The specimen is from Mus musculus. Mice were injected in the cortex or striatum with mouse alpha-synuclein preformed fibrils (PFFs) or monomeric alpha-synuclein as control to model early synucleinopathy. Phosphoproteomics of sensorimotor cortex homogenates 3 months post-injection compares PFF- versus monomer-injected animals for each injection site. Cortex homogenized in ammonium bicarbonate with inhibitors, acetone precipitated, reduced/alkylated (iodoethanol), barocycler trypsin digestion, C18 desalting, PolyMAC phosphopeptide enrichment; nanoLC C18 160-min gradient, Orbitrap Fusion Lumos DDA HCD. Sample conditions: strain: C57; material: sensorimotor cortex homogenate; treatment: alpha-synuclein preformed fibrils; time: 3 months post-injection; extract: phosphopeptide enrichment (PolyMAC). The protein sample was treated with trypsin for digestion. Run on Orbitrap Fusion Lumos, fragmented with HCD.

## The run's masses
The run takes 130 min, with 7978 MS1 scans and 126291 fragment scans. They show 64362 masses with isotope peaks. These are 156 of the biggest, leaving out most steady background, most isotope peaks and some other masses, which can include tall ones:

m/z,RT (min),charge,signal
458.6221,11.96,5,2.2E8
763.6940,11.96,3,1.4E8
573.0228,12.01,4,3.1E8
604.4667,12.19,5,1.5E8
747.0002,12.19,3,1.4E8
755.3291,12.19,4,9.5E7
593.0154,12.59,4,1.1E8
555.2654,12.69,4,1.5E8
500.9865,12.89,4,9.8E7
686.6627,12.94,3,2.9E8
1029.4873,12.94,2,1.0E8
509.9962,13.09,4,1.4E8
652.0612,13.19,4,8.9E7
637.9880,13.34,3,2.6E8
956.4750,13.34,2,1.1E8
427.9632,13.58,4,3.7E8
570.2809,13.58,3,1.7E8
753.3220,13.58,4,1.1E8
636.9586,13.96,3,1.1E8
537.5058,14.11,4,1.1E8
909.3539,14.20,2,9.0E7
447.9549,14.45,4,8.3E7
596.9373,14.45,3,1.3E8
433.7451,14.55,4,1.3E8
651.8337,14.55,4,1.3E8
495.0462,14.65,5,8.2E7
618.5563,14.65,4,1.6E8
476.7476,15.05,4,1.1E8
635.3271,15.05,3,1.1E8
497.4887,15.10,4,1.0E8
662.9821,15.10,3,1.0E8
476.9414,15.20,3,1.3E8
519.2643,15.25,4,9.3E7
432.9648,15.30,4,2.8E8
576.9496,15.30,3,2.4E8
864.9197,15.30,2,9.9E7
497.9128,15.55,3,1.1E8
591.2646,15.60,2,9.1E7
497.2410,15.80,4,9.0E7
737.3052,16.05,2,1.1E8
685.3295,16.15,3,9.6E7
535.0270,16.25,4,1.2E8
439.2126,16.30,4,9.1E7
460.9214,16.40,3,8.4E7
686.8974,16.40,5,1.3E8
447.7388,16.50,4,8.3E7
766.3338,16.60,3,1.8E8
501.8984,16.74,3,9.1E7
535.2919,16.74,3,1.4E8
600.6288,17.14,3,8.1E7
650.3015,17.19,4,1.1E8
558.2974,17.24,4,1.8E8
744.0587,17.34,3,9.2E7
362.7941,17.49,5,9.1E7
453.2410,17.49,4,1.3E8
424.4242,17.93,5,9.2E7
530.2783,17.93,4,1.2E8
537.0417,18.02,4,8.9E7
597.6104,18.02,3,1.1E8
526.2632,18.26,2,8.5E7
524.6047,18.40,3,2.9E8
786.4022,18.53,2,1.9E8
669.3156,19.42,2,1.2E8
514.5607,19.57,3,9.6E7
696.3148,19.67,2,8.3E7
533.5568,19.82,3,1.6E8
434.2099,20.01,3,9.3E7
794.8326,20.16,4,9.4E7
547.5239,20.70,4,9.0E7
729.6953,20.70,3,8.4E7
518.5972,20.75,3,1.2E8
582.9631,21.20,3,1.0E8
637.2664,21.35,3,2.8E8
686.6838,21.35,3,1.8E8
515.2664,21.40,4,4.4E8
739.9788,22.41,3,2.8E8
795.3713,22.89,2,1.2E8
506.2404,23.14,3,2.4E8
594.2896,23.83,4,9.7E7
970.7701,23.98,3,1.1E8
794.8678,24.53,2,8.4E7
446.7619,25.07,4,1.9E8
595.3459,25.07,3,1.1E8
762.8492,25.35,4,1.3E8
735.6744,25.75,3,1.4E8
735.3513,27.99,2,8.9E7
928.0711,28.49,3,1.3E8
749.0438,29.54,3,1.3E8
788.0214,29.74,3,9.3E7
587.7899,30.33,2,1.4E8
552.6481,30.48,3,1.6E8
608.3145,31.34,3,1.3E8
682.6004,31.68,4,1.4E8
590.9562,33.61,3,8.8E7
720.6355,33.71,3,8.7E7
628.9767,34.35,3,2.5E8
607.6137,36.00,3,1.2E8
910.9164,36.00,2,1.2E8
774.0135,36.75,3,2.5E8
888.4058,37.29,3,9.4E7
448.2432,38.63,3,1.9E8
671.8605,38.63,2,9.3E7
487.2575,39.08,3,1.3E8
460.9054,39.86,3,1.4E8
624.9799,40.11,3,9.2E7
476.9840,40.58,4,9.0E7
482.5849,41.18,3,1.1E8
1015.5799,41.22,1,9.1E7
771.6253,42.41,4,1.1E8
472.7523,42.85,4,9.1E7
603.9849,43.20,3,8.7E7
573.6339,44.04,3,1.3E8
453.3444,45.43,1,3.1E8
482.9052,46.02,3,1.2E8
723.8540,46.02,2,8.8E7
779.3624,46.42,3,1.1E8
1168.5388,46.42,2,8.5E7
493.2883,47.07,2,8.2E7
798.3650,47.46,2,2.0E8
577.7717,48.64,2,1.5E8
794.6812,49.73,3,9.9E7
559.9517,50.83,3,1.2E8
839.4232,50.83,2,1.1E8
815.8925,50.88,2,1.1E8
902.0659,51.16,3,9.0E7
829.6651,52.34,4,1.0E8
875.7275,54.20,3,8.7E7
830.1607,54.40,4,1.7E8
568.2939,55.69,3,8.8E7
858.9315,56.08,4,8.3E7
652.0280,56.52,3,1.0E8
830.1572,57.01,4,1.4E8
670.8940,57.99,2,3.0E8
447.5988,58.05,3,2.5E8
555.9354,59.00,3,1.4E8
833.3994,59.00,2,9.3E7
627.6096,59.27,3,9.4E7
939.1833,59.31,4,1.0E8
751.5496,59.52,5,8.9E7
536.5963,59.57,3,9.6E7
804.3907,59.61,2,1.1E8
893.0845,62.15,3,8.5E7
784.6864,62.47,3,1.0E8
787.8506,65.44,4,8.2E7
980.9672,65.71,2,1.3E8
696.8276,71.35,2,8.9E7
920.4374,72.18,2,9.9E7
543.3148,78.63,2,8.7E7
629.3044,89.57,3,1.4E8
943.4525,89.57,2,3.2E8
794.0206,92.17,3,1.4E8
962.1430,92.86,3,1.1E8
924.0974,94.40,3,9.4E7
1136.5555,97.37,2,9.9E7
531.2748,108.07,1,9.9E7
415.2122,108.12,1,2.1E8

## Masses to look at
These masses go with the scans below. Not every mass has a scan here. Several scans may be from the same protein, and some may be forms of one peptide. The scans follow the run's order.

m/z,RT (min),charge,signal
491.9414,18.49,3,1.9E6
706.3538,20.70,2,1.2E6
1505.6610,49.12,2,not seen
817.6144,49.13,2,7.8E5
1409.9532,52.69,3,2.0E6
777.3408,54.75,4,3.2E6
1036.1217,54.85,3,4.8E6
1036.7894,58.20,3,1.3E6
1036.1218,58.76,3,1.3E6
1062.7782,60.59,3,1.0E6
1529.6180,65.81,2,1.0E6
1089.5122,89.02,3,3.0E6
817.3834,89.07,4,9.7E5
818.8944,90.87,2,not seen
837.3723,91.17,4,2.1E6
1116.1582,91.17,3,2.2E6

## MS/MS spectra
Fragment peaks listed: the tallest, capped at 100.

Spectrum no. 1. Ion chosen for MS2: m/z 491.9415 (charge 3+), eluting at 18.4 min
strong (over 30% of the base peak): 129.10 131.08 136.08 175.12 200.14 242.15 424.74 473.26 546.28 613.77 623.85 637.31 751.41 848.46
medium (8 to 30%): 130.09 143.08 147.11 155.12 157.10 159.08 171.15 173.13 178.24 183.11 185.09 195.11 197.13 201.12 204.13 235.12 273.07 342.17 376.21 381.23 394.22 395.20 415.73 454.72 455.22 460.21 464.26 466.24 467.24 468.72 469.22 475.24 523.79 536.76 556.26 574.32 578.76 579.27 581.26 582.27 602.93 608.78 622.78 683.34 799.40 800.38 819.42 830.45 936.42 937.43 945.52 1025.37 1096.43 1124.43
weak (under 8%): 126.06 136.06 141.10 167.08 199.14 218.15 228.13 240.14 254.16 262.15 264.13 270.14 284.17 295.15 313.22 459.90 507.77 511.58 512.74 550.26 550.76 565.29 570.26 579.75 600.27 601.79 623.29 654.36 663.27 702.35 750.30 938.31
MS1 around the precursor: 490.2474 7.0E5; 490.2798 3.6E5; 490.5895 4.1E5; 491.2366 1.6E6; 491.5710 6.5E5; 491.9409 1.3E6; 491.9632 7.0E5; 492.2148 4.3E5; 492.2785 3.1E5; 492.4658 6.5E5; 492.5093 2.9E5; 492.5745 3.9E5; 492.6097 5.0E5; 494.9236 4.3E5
Peak assignments:
147.11 → y1
284.17 → y2
381.23 → y3
654.36 → y6
751.41 → y7
376.21 → y7 2+
848.46 → y8
424.74 → y8 2+
945.52 → y9
473.26 → y9 2+
143.08 → b2
242.15 → b3
129.10 → y1-H2O
130.09 → y1-NH3
830.45 → y8-H2O
415.73 → y8-H2O 2+
464.26 → y9-H2O 2+
507.77 → y10-H2O 2+
270.14 → internal-TAP
Candidate sequences: {"AAVVTSPPPTTAPHK": "99%"}
Source protein: Alpha-adducin (Add1, Q9QYC0)

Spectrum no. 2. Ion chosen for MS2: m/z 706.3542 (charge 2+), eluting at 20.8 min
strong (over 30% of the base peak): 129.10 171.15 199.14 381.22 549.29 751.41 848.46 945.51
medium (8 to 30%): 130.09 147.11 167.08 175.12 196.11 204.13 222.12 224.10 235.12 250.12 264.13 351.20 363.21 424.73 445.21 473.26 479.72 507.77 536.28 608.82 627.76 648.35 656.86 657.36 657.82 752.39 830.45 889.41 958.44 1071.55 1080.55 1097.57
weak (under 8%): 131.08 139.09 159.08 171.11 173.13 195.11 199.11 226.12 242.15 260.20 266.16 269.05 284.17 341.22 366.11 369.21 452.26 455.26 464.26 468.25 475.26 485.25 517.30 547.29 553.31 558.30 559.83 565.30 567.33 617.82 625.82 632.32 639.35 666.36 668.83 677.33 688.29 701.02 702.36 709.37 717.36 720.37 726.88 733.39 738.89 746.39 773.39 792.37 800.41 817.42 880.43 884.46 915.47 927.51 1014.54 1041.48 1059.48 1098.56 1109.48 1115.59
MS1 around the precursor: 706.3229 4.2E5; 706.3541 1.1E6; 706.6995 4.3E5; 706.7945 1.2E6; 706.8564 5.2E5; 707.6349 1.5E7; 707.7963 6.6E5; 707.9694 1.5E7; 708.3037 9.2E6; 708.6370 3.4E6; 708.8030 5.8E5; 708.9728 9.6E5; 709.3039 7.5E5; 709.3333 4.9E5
Against scan 1, this peptide measures about 62.11 Da lighter. The peaks in common include scan 1's y1, y2, y3, y7, y8, y8 2+, y9 and y9 2+.
Peak assignments:
147.11 → y1
284.17 → y2
381.22 → y3
452.26 → y4
553.31 → y5
751.41 → y7
848.46 → y8
424.73 → y8 2+
945.51 → y9
473.26 → y9 2+
199.14 → b2
129.10 → y1-H2O
130.09 → y1-NH3
266.16 → y2-H2O
363.21 → y3-H2O
536.28 → y5-NH3
733.39 → y7-H2O
830.45 → y8-H2O
927.51 → y9-H2O
464.26 → y9-H2O 2+
1014.54 → y10-H3PO4
507.77 → y10-H3PO4 2+
1115.59 → y11-H3PO4
558.30 → y11-H3PO4 2+
369.21 → b4-H3PO4
171.15 → a2
657.36 → precursor-H3PO4 2+
171.11 → internal-PT-CO
195.11 → internal-PP
199.11 → internal-PT
235.12 → internal-PH
269.05 → internal-TS[Phospho]
366.11 → internal-TS[Phospho]P
468.25 → internal-PPTTA
565.30 → internal-PPPTTA
Candidate sequences: {"VVTS[Phospho]PPPTTAPHK": "99%"}
Source protein: Alpha-adducin (Add1, Q9QYC0)

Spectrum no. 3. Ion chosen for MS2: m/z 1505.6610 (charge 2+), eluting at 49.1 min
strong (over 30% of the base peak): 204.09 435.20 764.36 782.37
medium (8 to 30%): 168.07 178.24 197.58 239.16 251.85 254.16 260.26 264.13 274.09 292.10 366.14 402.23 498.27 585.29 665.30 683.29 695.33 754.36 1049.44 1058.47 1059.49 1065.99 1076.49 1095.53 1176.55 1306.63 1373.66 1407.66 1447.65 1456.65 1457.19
Peak assignments:
435.20 → y4
1049.44 → y10
1373.66 → y13
683.29 → b7
782.37 → b8
264.13 → b3-H2O
764.36 → b8-H2O
1076.49 → b11-H3PO4
Candidate sequences: {"SPPDQSAVPNT[Phospho]PPST[Phospho]PVKLEEAGDGC[Carbamidomethyl]AK as its M+1 isotope": "30%", "SPPDQSAVPNTPPS[Phospho]T[Phospho]PVKLEEAGDGC[Carbamidomethyl]AK as its M+1 isotope": "15%", "SPPDQSAVPNT[Phospho]PPS[Phospho]TPVKLEEAGDGC[Carbamidomethyl]AK as its M+1 isotope": "10%"}
These differ only in where the modification sits.
Source protein: a variant or close relative of Alpha-adducin (Add1, Q9QYC0), if the peptide is right

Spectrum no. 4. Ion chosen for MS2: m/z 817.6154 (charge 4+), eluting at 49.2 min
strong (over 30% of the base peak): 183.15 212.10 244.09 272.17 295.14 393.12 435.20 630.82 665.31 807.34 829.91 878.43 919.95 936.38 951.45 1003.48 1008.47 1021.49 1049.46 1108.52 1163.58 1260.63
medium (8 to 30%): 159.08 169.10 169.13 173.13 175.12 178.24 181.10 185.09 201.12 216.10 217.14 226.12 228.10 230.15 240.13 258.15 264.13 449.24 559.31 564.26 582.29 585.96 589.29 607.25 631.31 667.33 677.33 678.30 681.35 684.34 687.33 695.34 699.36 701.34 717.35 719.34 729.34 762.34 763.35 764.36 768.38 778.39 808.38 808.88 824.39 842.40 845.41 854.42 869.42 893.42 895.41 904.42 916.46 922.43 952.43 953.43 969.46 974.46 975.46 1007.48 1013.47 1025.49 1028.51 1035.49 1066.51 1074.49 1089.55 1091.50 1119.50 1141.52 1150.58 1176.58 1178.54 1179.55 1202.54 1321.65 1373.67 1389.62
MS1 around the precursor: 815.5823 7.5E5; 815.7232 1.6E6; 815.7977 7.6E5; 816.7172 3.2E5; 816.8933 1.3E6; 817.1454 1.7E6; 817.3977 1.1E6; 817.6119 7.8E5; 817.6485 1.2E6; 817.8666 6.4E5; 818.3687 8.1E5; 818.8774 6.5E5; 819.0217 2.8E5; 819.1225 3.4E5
Peak assignments:
435.20 → y4
607.25 → y6
807.34 → y8
936.38 → y9
1049.46 → y10
589.29 → y11 2+
1373.67 → y13
687.33 → y13 2+
829.91 → y16 2+
878.43 → y17 2+
585.96 → y17 3+
1074.49 → y20 2+
258.15 → b2
201.12 → y2-NH3
729.34 → y14-NH3 2+
869.42 → y17-H2O 2+
919.95 → y18-H3PO4 2+
1025.49 → y20-H3PO4 2+
240.13 → b2-H2O
764.36 → b7-H3PO4
922.43 → b9-H3PO4
1021.49 → b10-H3PO4
230.15 → a2
244.09 → internal-AGD
393.12 → internal-PNT[Phospho]
Candidate sequences: {"EKS[Phospho]PPDQSAVPNT[Phospho]PPSTPVKLEEAGDGC[Carbamidomethyl]AK as its M+1 isotope": "60%", "EKSPPDQS[Phospho]AVPNT[Phospho]PPSTPVKLEEAGDGC[Carbamidomethyl]AK as its M+1 isotope": "30%"}
These differ only in where the modification sits.
Source protein: a variant or close relative of Alpha-adducin (Add1, Q9QYC0)

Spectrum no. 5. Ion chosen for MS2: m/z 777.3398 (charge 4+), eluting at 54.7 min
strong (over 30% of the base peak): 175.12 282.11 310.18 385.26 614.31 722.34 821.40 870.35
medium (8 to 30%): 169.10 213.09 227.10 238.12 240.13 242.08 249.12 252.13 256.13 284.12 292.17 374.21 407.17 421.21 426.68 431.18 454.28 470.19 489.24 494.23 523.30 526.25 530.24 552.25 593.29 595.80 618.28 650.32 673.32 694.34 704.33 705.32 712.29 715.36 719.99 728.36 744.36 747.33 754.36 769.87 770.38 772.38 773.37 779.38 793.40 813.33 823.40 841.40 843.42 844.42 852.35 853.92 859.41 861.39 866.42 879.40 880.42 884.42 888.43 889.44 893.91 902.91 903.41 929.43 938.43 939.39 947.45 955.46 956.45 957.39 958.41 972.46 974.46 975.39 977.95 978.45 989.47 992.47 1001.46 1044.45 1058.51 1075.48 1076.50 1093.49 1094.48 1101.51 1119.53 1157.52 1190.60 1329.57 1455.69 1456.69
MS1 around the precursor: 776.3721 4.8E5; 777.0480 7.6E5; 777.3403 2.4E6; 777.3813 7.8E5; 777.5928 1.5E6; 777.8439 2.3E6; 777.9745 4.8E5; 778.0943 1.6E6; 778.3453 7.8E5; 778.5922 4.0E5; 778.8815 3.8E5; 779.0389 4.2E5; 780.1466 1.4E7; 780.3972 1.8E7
Peak assignments:
175.12 → y1
385.26 → y3
552.25 → y4
712.29 → y5
813.33 → y6
407.17 → y6 2+
870.35 → y7
957.39 → y8
292.17 → b2
494.23 → b4
593.29 → b5
722.34 → b6
821.40 → b7
779.38 → b15 2+
888.43 → b17 2+
989.47 → b19 2+
1075.48 → b21 2+
454.28 → y4-H3PO4
614.31 → y5-H3PO4
715.36 → y6-H3PO4
772.38 → y7-H3PO4
852.35 → y7-H2O
426.68 → y7-H2O 2+
859.41 → y8-H3PO4
470.19 → y8-H2O 2+
704.33 → b6-H2O
972.46 → b9-NH3
1058.51 → b10-H2O
770.38 → b15-H2O 2+
169.10 → internal-PA
238.12 → internal-PAS-H2O
256.13 → internal-PAS
431.18 → internal-SDVE
Candidate sequences: {"KYSDVEVPASVTGHSFASDGDSGTC[Carbamidomethyl]S[Phospho]PLR": "99%"}
Source protein: Alpha-adducin (Add1, Q9QYC0)

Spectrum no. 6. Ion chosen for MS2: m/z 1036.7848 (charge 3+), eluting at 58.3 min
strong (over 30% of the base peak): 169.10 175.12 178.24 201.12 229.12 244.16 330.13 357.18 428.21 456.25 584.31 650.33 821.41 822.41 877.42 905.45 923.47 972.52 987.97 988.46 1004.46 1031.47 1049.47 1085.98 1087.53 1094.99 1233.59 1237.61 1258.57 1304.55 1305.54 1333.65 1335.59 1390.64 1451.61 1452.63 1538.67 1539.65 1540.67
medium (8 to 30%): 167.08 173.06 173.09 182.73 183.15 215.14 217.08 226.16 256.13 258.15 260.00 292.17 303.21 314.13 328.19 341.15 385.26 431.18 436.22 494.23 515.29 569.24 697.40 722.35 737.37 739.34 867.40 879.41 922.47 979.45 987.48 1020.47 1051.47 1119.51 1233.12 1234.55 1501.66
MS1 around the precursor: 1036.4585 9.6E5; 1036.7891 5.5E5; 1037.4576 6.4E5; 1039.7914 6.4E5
Peak assignments:
175.12 → y1
385.26 → y3
877.42 → y8
1049.47 → y10
292.17 → b2
494.23 → b4
722.35 → b6
821.41 → b7
1333.65 → b13
1031.47 → y10-H2O
1304.55 → y13-H3PO4
1451.61 → y14-H3PO4
1538.67 → y15-H3PO4
879.41 → b17-H2O 2+
256.13 → internal-PAS
258.15 → internal-ASV
328.19 → internal-VEV
431.18 → internal-SDVE
822.41 → b7 M+1
1305.54 → y13-H3PO4 M+1
Candidate sequences: {"KYSDVEVPASVTGHSFAS[Phospho]DGDSGTC[Carbamidomethyl]SPLR as its M+2 isotope": "85%"}
Source protein: Alpha-adducin (Add1, Q9QYC0)

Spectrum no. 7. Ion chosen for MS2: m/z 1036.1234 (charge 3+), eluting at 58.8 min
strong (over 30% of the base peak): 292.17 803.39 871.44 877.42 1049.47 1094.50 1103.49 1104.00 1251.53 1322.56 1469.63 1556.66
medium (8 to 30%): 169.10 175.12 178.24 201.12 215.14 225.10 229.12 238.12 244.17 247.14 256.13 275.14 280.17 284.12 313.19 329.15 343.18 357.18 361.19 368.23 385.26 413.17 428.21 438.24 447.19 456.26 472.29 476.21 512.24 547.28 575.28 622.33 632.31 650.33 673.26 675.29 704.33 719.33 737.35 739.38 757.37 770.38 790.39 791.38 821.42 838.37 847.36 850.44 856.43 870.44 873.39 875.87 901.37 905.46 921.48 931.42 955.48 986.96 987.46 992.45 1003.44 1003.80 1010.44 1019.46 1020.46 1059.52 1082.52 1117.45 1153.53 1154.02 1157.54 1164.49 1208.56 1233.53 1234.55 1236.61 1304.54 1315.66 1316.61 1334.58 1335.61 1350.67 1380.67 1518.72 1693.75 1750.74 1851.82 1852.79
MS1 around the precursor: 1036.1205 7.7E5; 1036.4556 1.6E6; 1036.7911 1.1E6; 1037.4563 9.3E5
Same neutral mass as scan 5, in a different charge state, but 4 min later. A modification may sit on another residue here, which would move the fragments between the two sites. The peaks in common include scan 5's b2, y1 and y3.
Peak assignments:
175.12 → y1
385.26 → y3
472.29 → y4
632.31 → y5
790.39 → y7
877.42 → y8
992.45 → y9
1049.47 → y10
1164.49 → y11
1251.53 → y12
1322.56 → y13
1469.63 → y14
1556.66 → y15
1693.75 → y16
847.36 → y16 2+
1750.74 → y17
875.87 → y17 2+
1851.82 → y18
1019.46 → y20 2+
1103.49 → y22 2+
292.17 → b2
673.26 → b5
901.37 → b7
368.23 → y3-NH3
1233.53 → y12-H2O
1304.54 → y13-H2O
838.37 → y16-H2O 2+
1010.44 → y20-H2O 2+
1094.50 → y22-H2O 2+
1208.56 → y24-H2O 2+
275.14 → b2-NH3
361.19 → b3-H3PO4
476.21 → b4-H3PO4
575.28 → b5-H3PO4
704.33 → b6-H3PO4
803.39 → b7-H3PO4
1315.66 → b13-H3PO4
770.38 → b15-H3PO4 2+
169.10 → internal-PA
201.12 → internal-VT
225.10 → internal-HS
229.12 → internal-VE
238.12 → internal-PAS-H2O
256.13 → internal-PAS
1104.00 → y22 2+ M+1
Candidate sequences: {"KYS[Phospho]DVEVPASVTGHSFASDGDSGTC[Carbamidomethyl]SPLR": "99%"}
Source protein: Alpha-adducin (Add1, Q9QYC0)

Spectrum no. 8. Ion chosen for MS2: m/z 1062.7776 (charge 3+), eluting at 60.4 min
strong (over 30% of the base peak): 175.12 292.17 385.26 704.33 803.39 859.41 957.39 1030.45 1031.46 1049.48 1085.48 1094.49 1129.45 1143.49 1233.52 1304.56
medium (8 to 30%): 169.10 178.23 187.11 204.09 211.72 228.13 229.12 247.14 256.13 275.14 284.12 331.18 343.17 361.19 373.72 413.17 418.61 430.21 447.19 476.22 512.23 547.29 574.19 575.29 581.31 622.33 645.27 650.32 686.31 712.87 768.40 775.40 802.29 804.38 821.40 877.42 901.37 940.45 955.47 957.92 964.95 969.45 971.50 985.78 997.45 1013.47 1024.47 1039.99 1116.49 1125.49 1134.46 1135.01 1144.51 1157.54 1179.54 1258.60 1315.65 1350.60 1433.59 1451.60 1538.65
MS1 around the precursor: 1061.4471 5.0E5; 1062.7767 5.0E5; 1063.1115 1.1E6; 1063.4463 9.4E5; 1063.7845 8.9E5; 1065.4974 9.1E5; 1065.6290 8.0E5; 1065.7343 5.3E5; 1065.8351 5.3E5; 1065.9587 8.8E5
Against scan 7, this peptide measures about 79.96 Da heavier. The peaks in common include that scan's b2, b7, y1 and y3. Moved by the same mass, divided by the ion's charge: scan 7's y8 to 957.39, y10 to 1129.45, y22 2+ to 1143.49.
Peak assignments:
175.12 → y1
385.26 → y3
957.39 → y8
1129.45 → y10
1143.49 → y22 2+
292.17 → b2
574.19 → b4
802.29 → b6
901.37 → b7
859.41 → y8-H3PO4
430.21 → y8-H3PO4 2+
1031.46 → y10-H3PO4
1233.52 → y12-H3PO4
1304.56 → y13-H3PO4
1451.60 → y14-H3PO4
1538.65 → y15-H3PO4
1094.49 → y22-H3PO4 2+
1134.46 → y22-H2O 2+
275.14 → b2-NH3
361.19 → b3-H3PO4
476.22 → b4-H3PO4
575.29 → b5-H3PO4
704.33 → b6-H3PO4
803.39 → b7-H3PO4
971.50 → b9-H3PO4
1315.65 → b13-H3PO4
169.10 → internal-PA
187.11 → internal-SV
229.12 → internal-VE
256.13 → internal-PAS
Candidate sequences: {"KYS[Phospho]DVEVPASVTGHSFASDGDSGTC[Carbamidomethyl]S[Phospho]PLR": "85%", "KYS[Phospho]DVEVPASVTGHSFASDGDSGT[Phospho]C[Carbamidomethyl]SPLR": "10%"}
These differ only in where the modification sits.
Source protein: Alpha-adducin (Add1, Q9QYC0)

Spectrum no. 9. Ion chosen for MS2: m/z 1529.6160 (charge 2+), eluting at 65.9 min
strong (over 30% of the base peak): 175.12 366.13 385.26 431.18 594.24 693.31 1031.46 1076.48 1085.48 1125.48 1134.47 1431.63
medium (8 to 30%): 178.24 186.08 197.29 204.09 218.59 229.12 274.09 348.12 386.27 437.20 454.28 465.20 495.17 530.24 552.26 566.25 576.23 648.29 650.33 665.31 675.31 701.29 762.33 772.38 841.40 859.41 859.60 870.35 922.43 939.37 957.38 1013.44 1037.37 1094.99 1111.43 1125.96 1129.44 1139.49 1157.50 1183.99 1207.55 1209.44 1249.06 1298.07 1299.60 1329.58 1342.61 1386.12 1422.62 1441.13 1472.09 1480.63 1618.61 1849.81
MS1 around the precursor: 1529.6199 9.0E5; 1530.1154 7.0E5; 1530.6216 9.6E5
Compared with scan 5, the neutral mass is about 48.11 Da lighter. The peaks in common include scan 5's y1, y3, y4, y7 and y8.
Peak assignments:
175.12 → y1
385.26 → y3
552.26 → y4
870.35 → y7
957.38 → y8
1129.44 → y10
366.13 → b3
465.20 → b4
594.24 → b5
693.31 → b6
1342.61 → b13
454.28 → y4-H3PO4
772.38 → y7-H3PO4
859.41 → y8-H3PO4
939.37 → y8-H2O
1031.46 → y10-H3PO4
1111.43 → y10-H2O
1618.61 → y15-H3PO4
1134.47 → y22-H3PO4 2+
1183.99 → y23-H3PO4 2+
1298.07 → y25-H3PO4 2+
348.12 → b3-H2O
576.23 → b5-H2O
675.31 → b6-H2O
437.20 → a4
566.25 → a5
665.31 → a6
1480.63 → precursor-H3PO4 2+
229.12 → internal-VE
431.18 → internal-SDVE
Candidate sequences: {"YSDVEVPASVTGHSFAS[Phospho]DGDSGTC[Carbamidomethyl]S[Phospho]PLR": "50%", "YSDVEVPASVTGHS[Phospho]FASDGDSGTC[Carbamidomethyl]S[Phospho]PLR": "35%"}
These differ only in where the modification sits.
Source protein: Alpha-adducin (Add1, Q9QYC0)

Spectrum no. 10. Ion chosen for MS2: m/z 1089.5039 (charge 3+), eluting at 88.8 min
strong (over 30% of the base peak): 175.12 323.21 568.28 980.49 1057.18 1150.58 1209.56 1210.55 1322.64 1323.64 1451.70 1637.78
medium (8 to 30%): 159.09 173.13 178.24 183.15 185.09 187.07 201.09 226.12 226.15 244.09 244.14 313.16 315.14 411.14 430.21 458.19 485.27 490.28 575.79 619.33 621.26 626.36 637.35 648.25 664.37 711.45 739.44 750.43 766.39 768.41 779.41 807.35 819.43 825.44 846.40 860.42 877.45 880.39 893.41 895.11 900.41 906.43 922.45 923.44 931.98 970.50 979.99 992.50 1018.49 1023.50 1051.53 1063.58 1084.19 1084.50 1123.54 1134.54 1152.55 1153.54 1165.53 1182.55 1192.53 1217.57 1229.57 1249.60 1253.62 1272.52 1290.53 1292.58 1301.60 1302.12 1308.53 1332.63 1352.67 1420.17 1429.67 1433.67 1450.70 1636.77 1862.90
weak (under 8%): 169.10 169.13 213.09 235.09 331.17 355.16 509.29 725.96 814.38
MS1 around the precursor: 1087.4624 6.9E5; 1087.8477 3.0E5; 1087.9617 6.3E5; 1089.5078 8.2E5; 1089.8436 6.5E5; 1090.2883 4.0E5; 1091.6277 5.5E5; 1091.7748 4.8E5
Peak assignments:
175.12 → y1
490.28 → y4
619.33 → y5
766.39 → y6
1023.50 → y8
1152.55 → y9
1209.56 → y10
1322.64 → y11
1450.70 → y12
1636.77 → y13
979.99 → y16 2+
244.14 → b2
411.14 → b3
1308.53 → b14
1192.53 → y10-NH3
1433.67 → y12-NH3
1420.17 → y27-NH3 2+
313.16 → b3-H3PO4
568.28 → b6-H3PO4
648.25 → b6-H2O
1210.55 → b14-H3PO4
807.35 → b17-NH3 2+
980.49 → b20-H3PO4 2+
169.10 → internal-PA
185.09 → internal-SP
187.07 → internal-GE
201.09 → internal-EA
226.12 → internal-PAG
226.15 → internal-PK
244.09 → internal-GEG
315.14 → internal-WQ
323.21 → internal-PPK
637.35 → internal-PPKWQ
750.43 → internal-PPKWQI
159.09 → immonium W
1323.64 → y11 M+1
1451.70 → y12 M+1
1637.78 → y13 M+1
Candidate sequences: {"SRS[Phospho]PGTPAGEGSGSPPKWQIGEQEFEALMR": "70%", "SRSPGT[Phospho]PAGEGSGSPPKWQIGEQEFEALMR": "15%", "S[Phospho]RSPGTPAGEGSGSPPKWQIGEQEFEALMR": "5%", "SRSPGTPAGEGSGS[Phospho]PPKWQIGEQEFEALMR": "5%"}
These differ only in where the modification sits.
Source protein: Alpha-adducin (Add1, Q9QYC0)

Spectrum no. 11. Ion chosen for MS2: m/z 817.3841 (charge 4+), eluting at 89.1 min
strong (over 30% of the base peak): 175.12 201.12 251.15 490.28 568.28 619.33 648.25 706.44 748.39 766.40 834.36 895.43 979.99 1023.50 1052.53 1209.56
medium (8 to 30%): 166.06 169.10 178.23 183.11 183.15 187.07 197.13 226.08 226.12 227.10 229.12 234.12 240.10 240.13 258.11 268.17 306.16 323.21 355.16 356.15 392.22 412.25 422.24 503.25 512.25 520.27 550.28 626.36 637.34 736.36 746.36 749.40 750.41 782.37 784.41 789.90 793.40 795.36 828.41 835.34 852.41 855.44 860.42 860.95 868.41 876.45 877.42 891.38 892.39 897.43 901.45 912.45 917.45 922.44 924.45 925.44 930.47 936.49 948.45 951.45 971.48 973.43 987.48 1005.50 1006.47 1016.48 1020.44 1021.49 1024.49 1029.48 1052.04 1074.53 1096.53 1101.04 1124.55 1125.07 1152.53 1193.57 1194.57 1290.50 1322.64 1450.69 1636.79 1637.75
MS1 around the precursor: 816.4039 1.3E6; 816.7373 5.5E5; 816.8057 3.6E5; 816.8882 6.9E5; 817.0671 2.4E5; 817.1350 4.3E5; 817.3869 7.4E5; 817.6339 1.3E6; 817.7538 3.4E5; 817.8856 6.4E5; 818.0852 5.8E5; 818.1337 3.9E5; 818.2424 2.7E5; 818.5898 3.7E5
Peak assignments:
175.12 → y1
306.16 → y2
490.28 → y4
619.33 → y5
766.40 → y6
895.43 → y7
1023.50 → y8
512.25 → y8 2+
1152.53 → y9
1209.56 → y10
1322.64 → y11
1450.69 → y12
1636.79 → y13
979.99 → y16 2+
1052.04 → y18 2+
834.36 → b8
891.38 → b9
1029.48 → b20 2+
748.39 → y6-H2O
877.42 → y7-H2O
1005.50 → y8-H2O
1006.47 → y8-NH3
503.25 → y8-H2O 2+
971.48 → y16-NH3 2+
234.12 → b5-H3PO4 2+
568.28 → b6-H3PO4
648.25 → b6-H2O
736.36 → b8-H3PO4
793.40 → b9-H3PO4
922.44 → b10-H3PO4
1290.50 → b14-H2O
169.10 → internal-PA
187.07 → internal-GE
226.12 → internal-PAG
240.10 → internal-EQ-H2O
258.11 → internal-EQ
323.21 → internal-PPK
355.16 → internal-PAGE
637.34 → internal-PPKWQ
1052.53 → y18 2+ M+1
Candidate sequences: {"SRS[Phospho]PGTPAGEGSGSPPKWQIGEQEFEALMR": "75%", "S[Phospho]RSPGTPAGEGSGSPPKWQIGEQEFEALMR": "10%", "SRSPGT[Phospho]PAGEGSGSPPKWQIGEQEFEALMR": "10%"}
These differ only in where the modification sits.
Source protein: Alpha-adducin (Add1, Q9QYC0)

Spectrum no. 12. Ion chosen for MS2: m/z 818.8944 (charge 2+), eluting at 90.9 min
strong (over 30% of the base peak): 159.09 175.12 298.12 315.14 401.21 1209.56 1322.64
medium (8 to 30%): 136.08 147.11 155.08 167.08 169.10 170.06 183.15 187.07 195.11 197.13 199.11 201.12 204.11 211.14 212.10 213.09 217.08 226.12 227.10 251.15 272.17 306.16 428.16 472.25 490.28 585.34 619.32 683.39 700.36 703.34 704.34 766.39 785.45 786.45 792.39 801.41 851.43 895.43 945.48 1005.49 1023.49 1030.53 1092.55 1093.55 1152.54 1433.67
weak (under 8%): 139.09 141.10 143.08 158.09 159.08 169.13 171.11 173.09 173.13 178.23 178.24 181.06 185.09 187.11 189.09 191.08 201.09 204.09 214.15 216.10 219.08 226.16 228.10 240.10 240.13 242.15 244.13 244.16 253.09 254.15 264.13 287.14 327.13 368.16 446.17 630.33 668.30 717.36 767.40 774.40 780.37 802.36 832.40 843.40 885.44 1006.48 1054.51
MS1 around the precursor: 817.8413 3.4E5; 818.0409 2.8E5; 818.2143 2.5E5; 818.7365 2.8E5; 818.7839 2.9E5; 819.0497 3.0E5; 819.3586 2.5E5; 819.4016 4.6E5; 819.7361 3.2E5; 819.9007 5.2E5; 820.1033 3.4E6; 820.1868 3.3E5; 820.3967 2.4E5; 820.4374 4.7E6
Peak assignments:
175.12 → y1
306.16 → y2
490.28 → y4
619.32 → y5
766.39 → y6
895.43 → y7
1023.49 → y8
1152.54 → y9
1209.56 → y10
1322.64 → y11
315.14 → b2
158.09 → y1-NH3
1433.67 → y12-NH3
298.12 → b2-NH3
159.09 → immonium W
Candidate sequences: {"WQIGEQEFEALMR": "99%"}
Source protein: Alpha-adducin (Add1, Q9QYC0)

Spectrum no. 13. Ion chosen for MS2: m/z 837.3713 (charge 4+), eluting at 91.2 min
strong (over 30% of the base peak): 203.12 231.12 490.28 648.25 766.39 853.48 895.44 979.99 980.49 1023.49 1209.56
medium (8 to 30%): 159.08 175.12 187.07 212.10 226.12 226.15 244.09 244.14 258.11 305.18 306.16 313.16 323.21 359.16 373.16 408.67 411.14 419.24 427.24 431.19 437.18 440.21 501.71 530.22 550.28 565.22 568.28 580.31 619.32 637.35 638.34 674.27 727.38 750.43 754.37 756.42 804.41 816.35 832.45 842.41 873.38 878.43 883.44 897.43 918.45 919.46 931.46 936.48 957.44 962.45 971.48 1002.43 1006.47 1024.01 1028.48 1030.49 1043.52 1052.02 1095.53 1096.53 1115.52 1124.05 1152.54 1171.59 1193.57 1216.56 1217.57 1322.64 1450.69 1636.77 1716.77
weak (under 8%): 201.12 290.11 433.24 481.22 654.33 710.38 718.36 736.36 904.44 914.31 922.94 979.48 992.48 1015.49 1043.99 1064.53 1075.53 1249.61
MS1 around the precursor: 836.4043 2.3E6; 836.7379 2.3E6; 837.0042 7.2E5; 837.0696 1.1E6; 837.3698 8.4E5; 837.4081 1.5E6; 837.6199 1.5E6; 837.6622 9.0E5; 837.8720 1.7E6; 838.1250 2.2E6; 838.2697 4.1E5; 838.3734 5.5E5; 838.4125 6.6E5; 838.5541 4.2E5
Relative to scan 12, the neutral mass is about 1709.68 Da heavier. The peaks in common include that scan's y4, y5, y6, y7, y8, y9, y10 and y11.
Peak assignments:
175.12 → y1
306.16 → y2
419.24 → y3
490.28 → y4
619.32 → y5
766.39 → y6
895.44 → y7
1023.49 → y8
1152.54 → y9
1209.56 → y10
1322.64 → y11
1450.69 → y12
1636.77 → y13
931.46 → y15 2+
979.99 → y16 2+
1052.02 → y18 2+
1095.53 → y19 2+
1124.05 → y20 2+
244.14 → b2
411.14 → b3
565.22 → b5
914.31 → b8
1006.47 → y8-NH3
922.94 → y15-NH3 2+
971.48 → y16-NH3 2+
1043.52 → y18-NH3 2+
1115.52 → y20-NH3 2+
313.16 → b3-H3PO4
648.25 → b6-H3PO4
373.16 → b7-H3PO4 2+
816.35 → b8-H3PO4
408.67 → b8-H3PO4 2+
437.18 → b9-H3PO4 2+
501.71 → b10-H3PO4 2+
530.22 → b11-H3PO4 2+
159.08 → internal-GE-CO
187.07 → internal-GE
226.12 → internal-PAG
226.15 → internal-PK
244.09 → internal-GEG
258.11 → internal-EQ
323.21 → internal-PPK
637.35 → internal-PPKWQ
750.43 → internal-PPKWQI
980.49 → y16 2+ M+1
Candidate sequences: {"SRS[Phospho]PGT[Phospho]PAGEGSGSPPKWQIGEQEFEALMR": "95%"}
Source protein: Alpha-adducin (Add1, Q9QYC0)
Looks chimeric with: MVIPGGIDVNTYLQKPSQGMTSADDFFQGTK [z=4] - b2 231.12, y3 305.18, y4 433.24, y5 580.31, y6 727.38, y7 842.41

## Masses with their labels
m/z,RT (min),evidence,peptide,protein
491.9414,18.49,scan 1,AAVVTSPPPTTAPHK,Add1
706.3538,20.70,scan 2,VVTS[Phospho]PPPTTAPHK,Add1
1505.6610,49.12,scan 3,SPPDQSAVPNT[Phospho]PPST[Phospho]PVKLEEAGDGC[Carbamidomethyl]AK as its M+1 isotope (only a guess),"a variant or close relative of Add1, if the peptide is right"
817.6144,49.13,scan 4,EKS[Phospho]PPDQSAVPNT[Phospho]PPSTPVKLEEAGDGC[Carbamidomethyl]AK as its M+1 isotope (site uncertain),a variant or close relative of Add1
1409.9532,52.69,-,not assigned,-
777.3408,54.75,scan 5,KYSDVEVPASVTGHSFASDGDSGTC[Carbamidomethyl]S[Phospho]PLR,Add1
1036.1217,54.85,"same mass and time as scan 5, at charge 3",KYSDVEVPASVTGHSFASDGDSGTC[Carbamidomethyl]S[Phospho]PLR,Add1
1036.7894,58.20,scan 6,KYSDVEVPASVTGHSFAS[Phospho]DGDSGTC[Carbamidomethyl]SPLR as its M+2 isotope,Add1
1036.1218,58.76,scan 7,KYS[Phospho]DVEVPASVTGHSFASDGDSGTC[Carbamidomethyl]SPLR,Add1
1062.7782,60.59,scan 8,KYS[Phospho]DVEVPASVTGHSFASDGDSGTC[Carbamidomethyl]S[Phospho]PLR (site uncertain),Add1
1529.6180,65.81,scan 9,YSDVEVPASVTGHSFAS[Phospho]DGDSGTC[Carbamidomethyl]S[Phospho]PLR (site uncertain),Add1
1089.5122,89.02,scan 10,SRS[Phospho]PGTPAGEGSGSPPKWQIGEQEFEALMR (site uncertain),Add1
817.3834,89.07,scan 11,SRS[Phospho]PGTPAGEGSGSPPKWQIGEQEFEALMR (site uncertain),Add1
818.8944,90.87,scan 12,WQIGEQEFEALMR,Add1
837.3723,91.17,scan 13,SRS[Phospho]PGT[Phospho]PAGEGSGSPPKWQIGEQEFEALMR,Add1
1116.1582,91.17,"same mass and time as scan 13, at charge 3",SRS[Phospho]PGT[Phospho]PAGEGSGSPPKWQIGEQEFEALMR,Add1

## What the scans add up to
- Scans 1, 2, 4, 5, 6, 7, 8, 9, 10, 11, 12 and 13: 7 peptides of Alpha-adducin (Add1, Q9QYC0) or of its close relatives. Scan 3 may belong here too.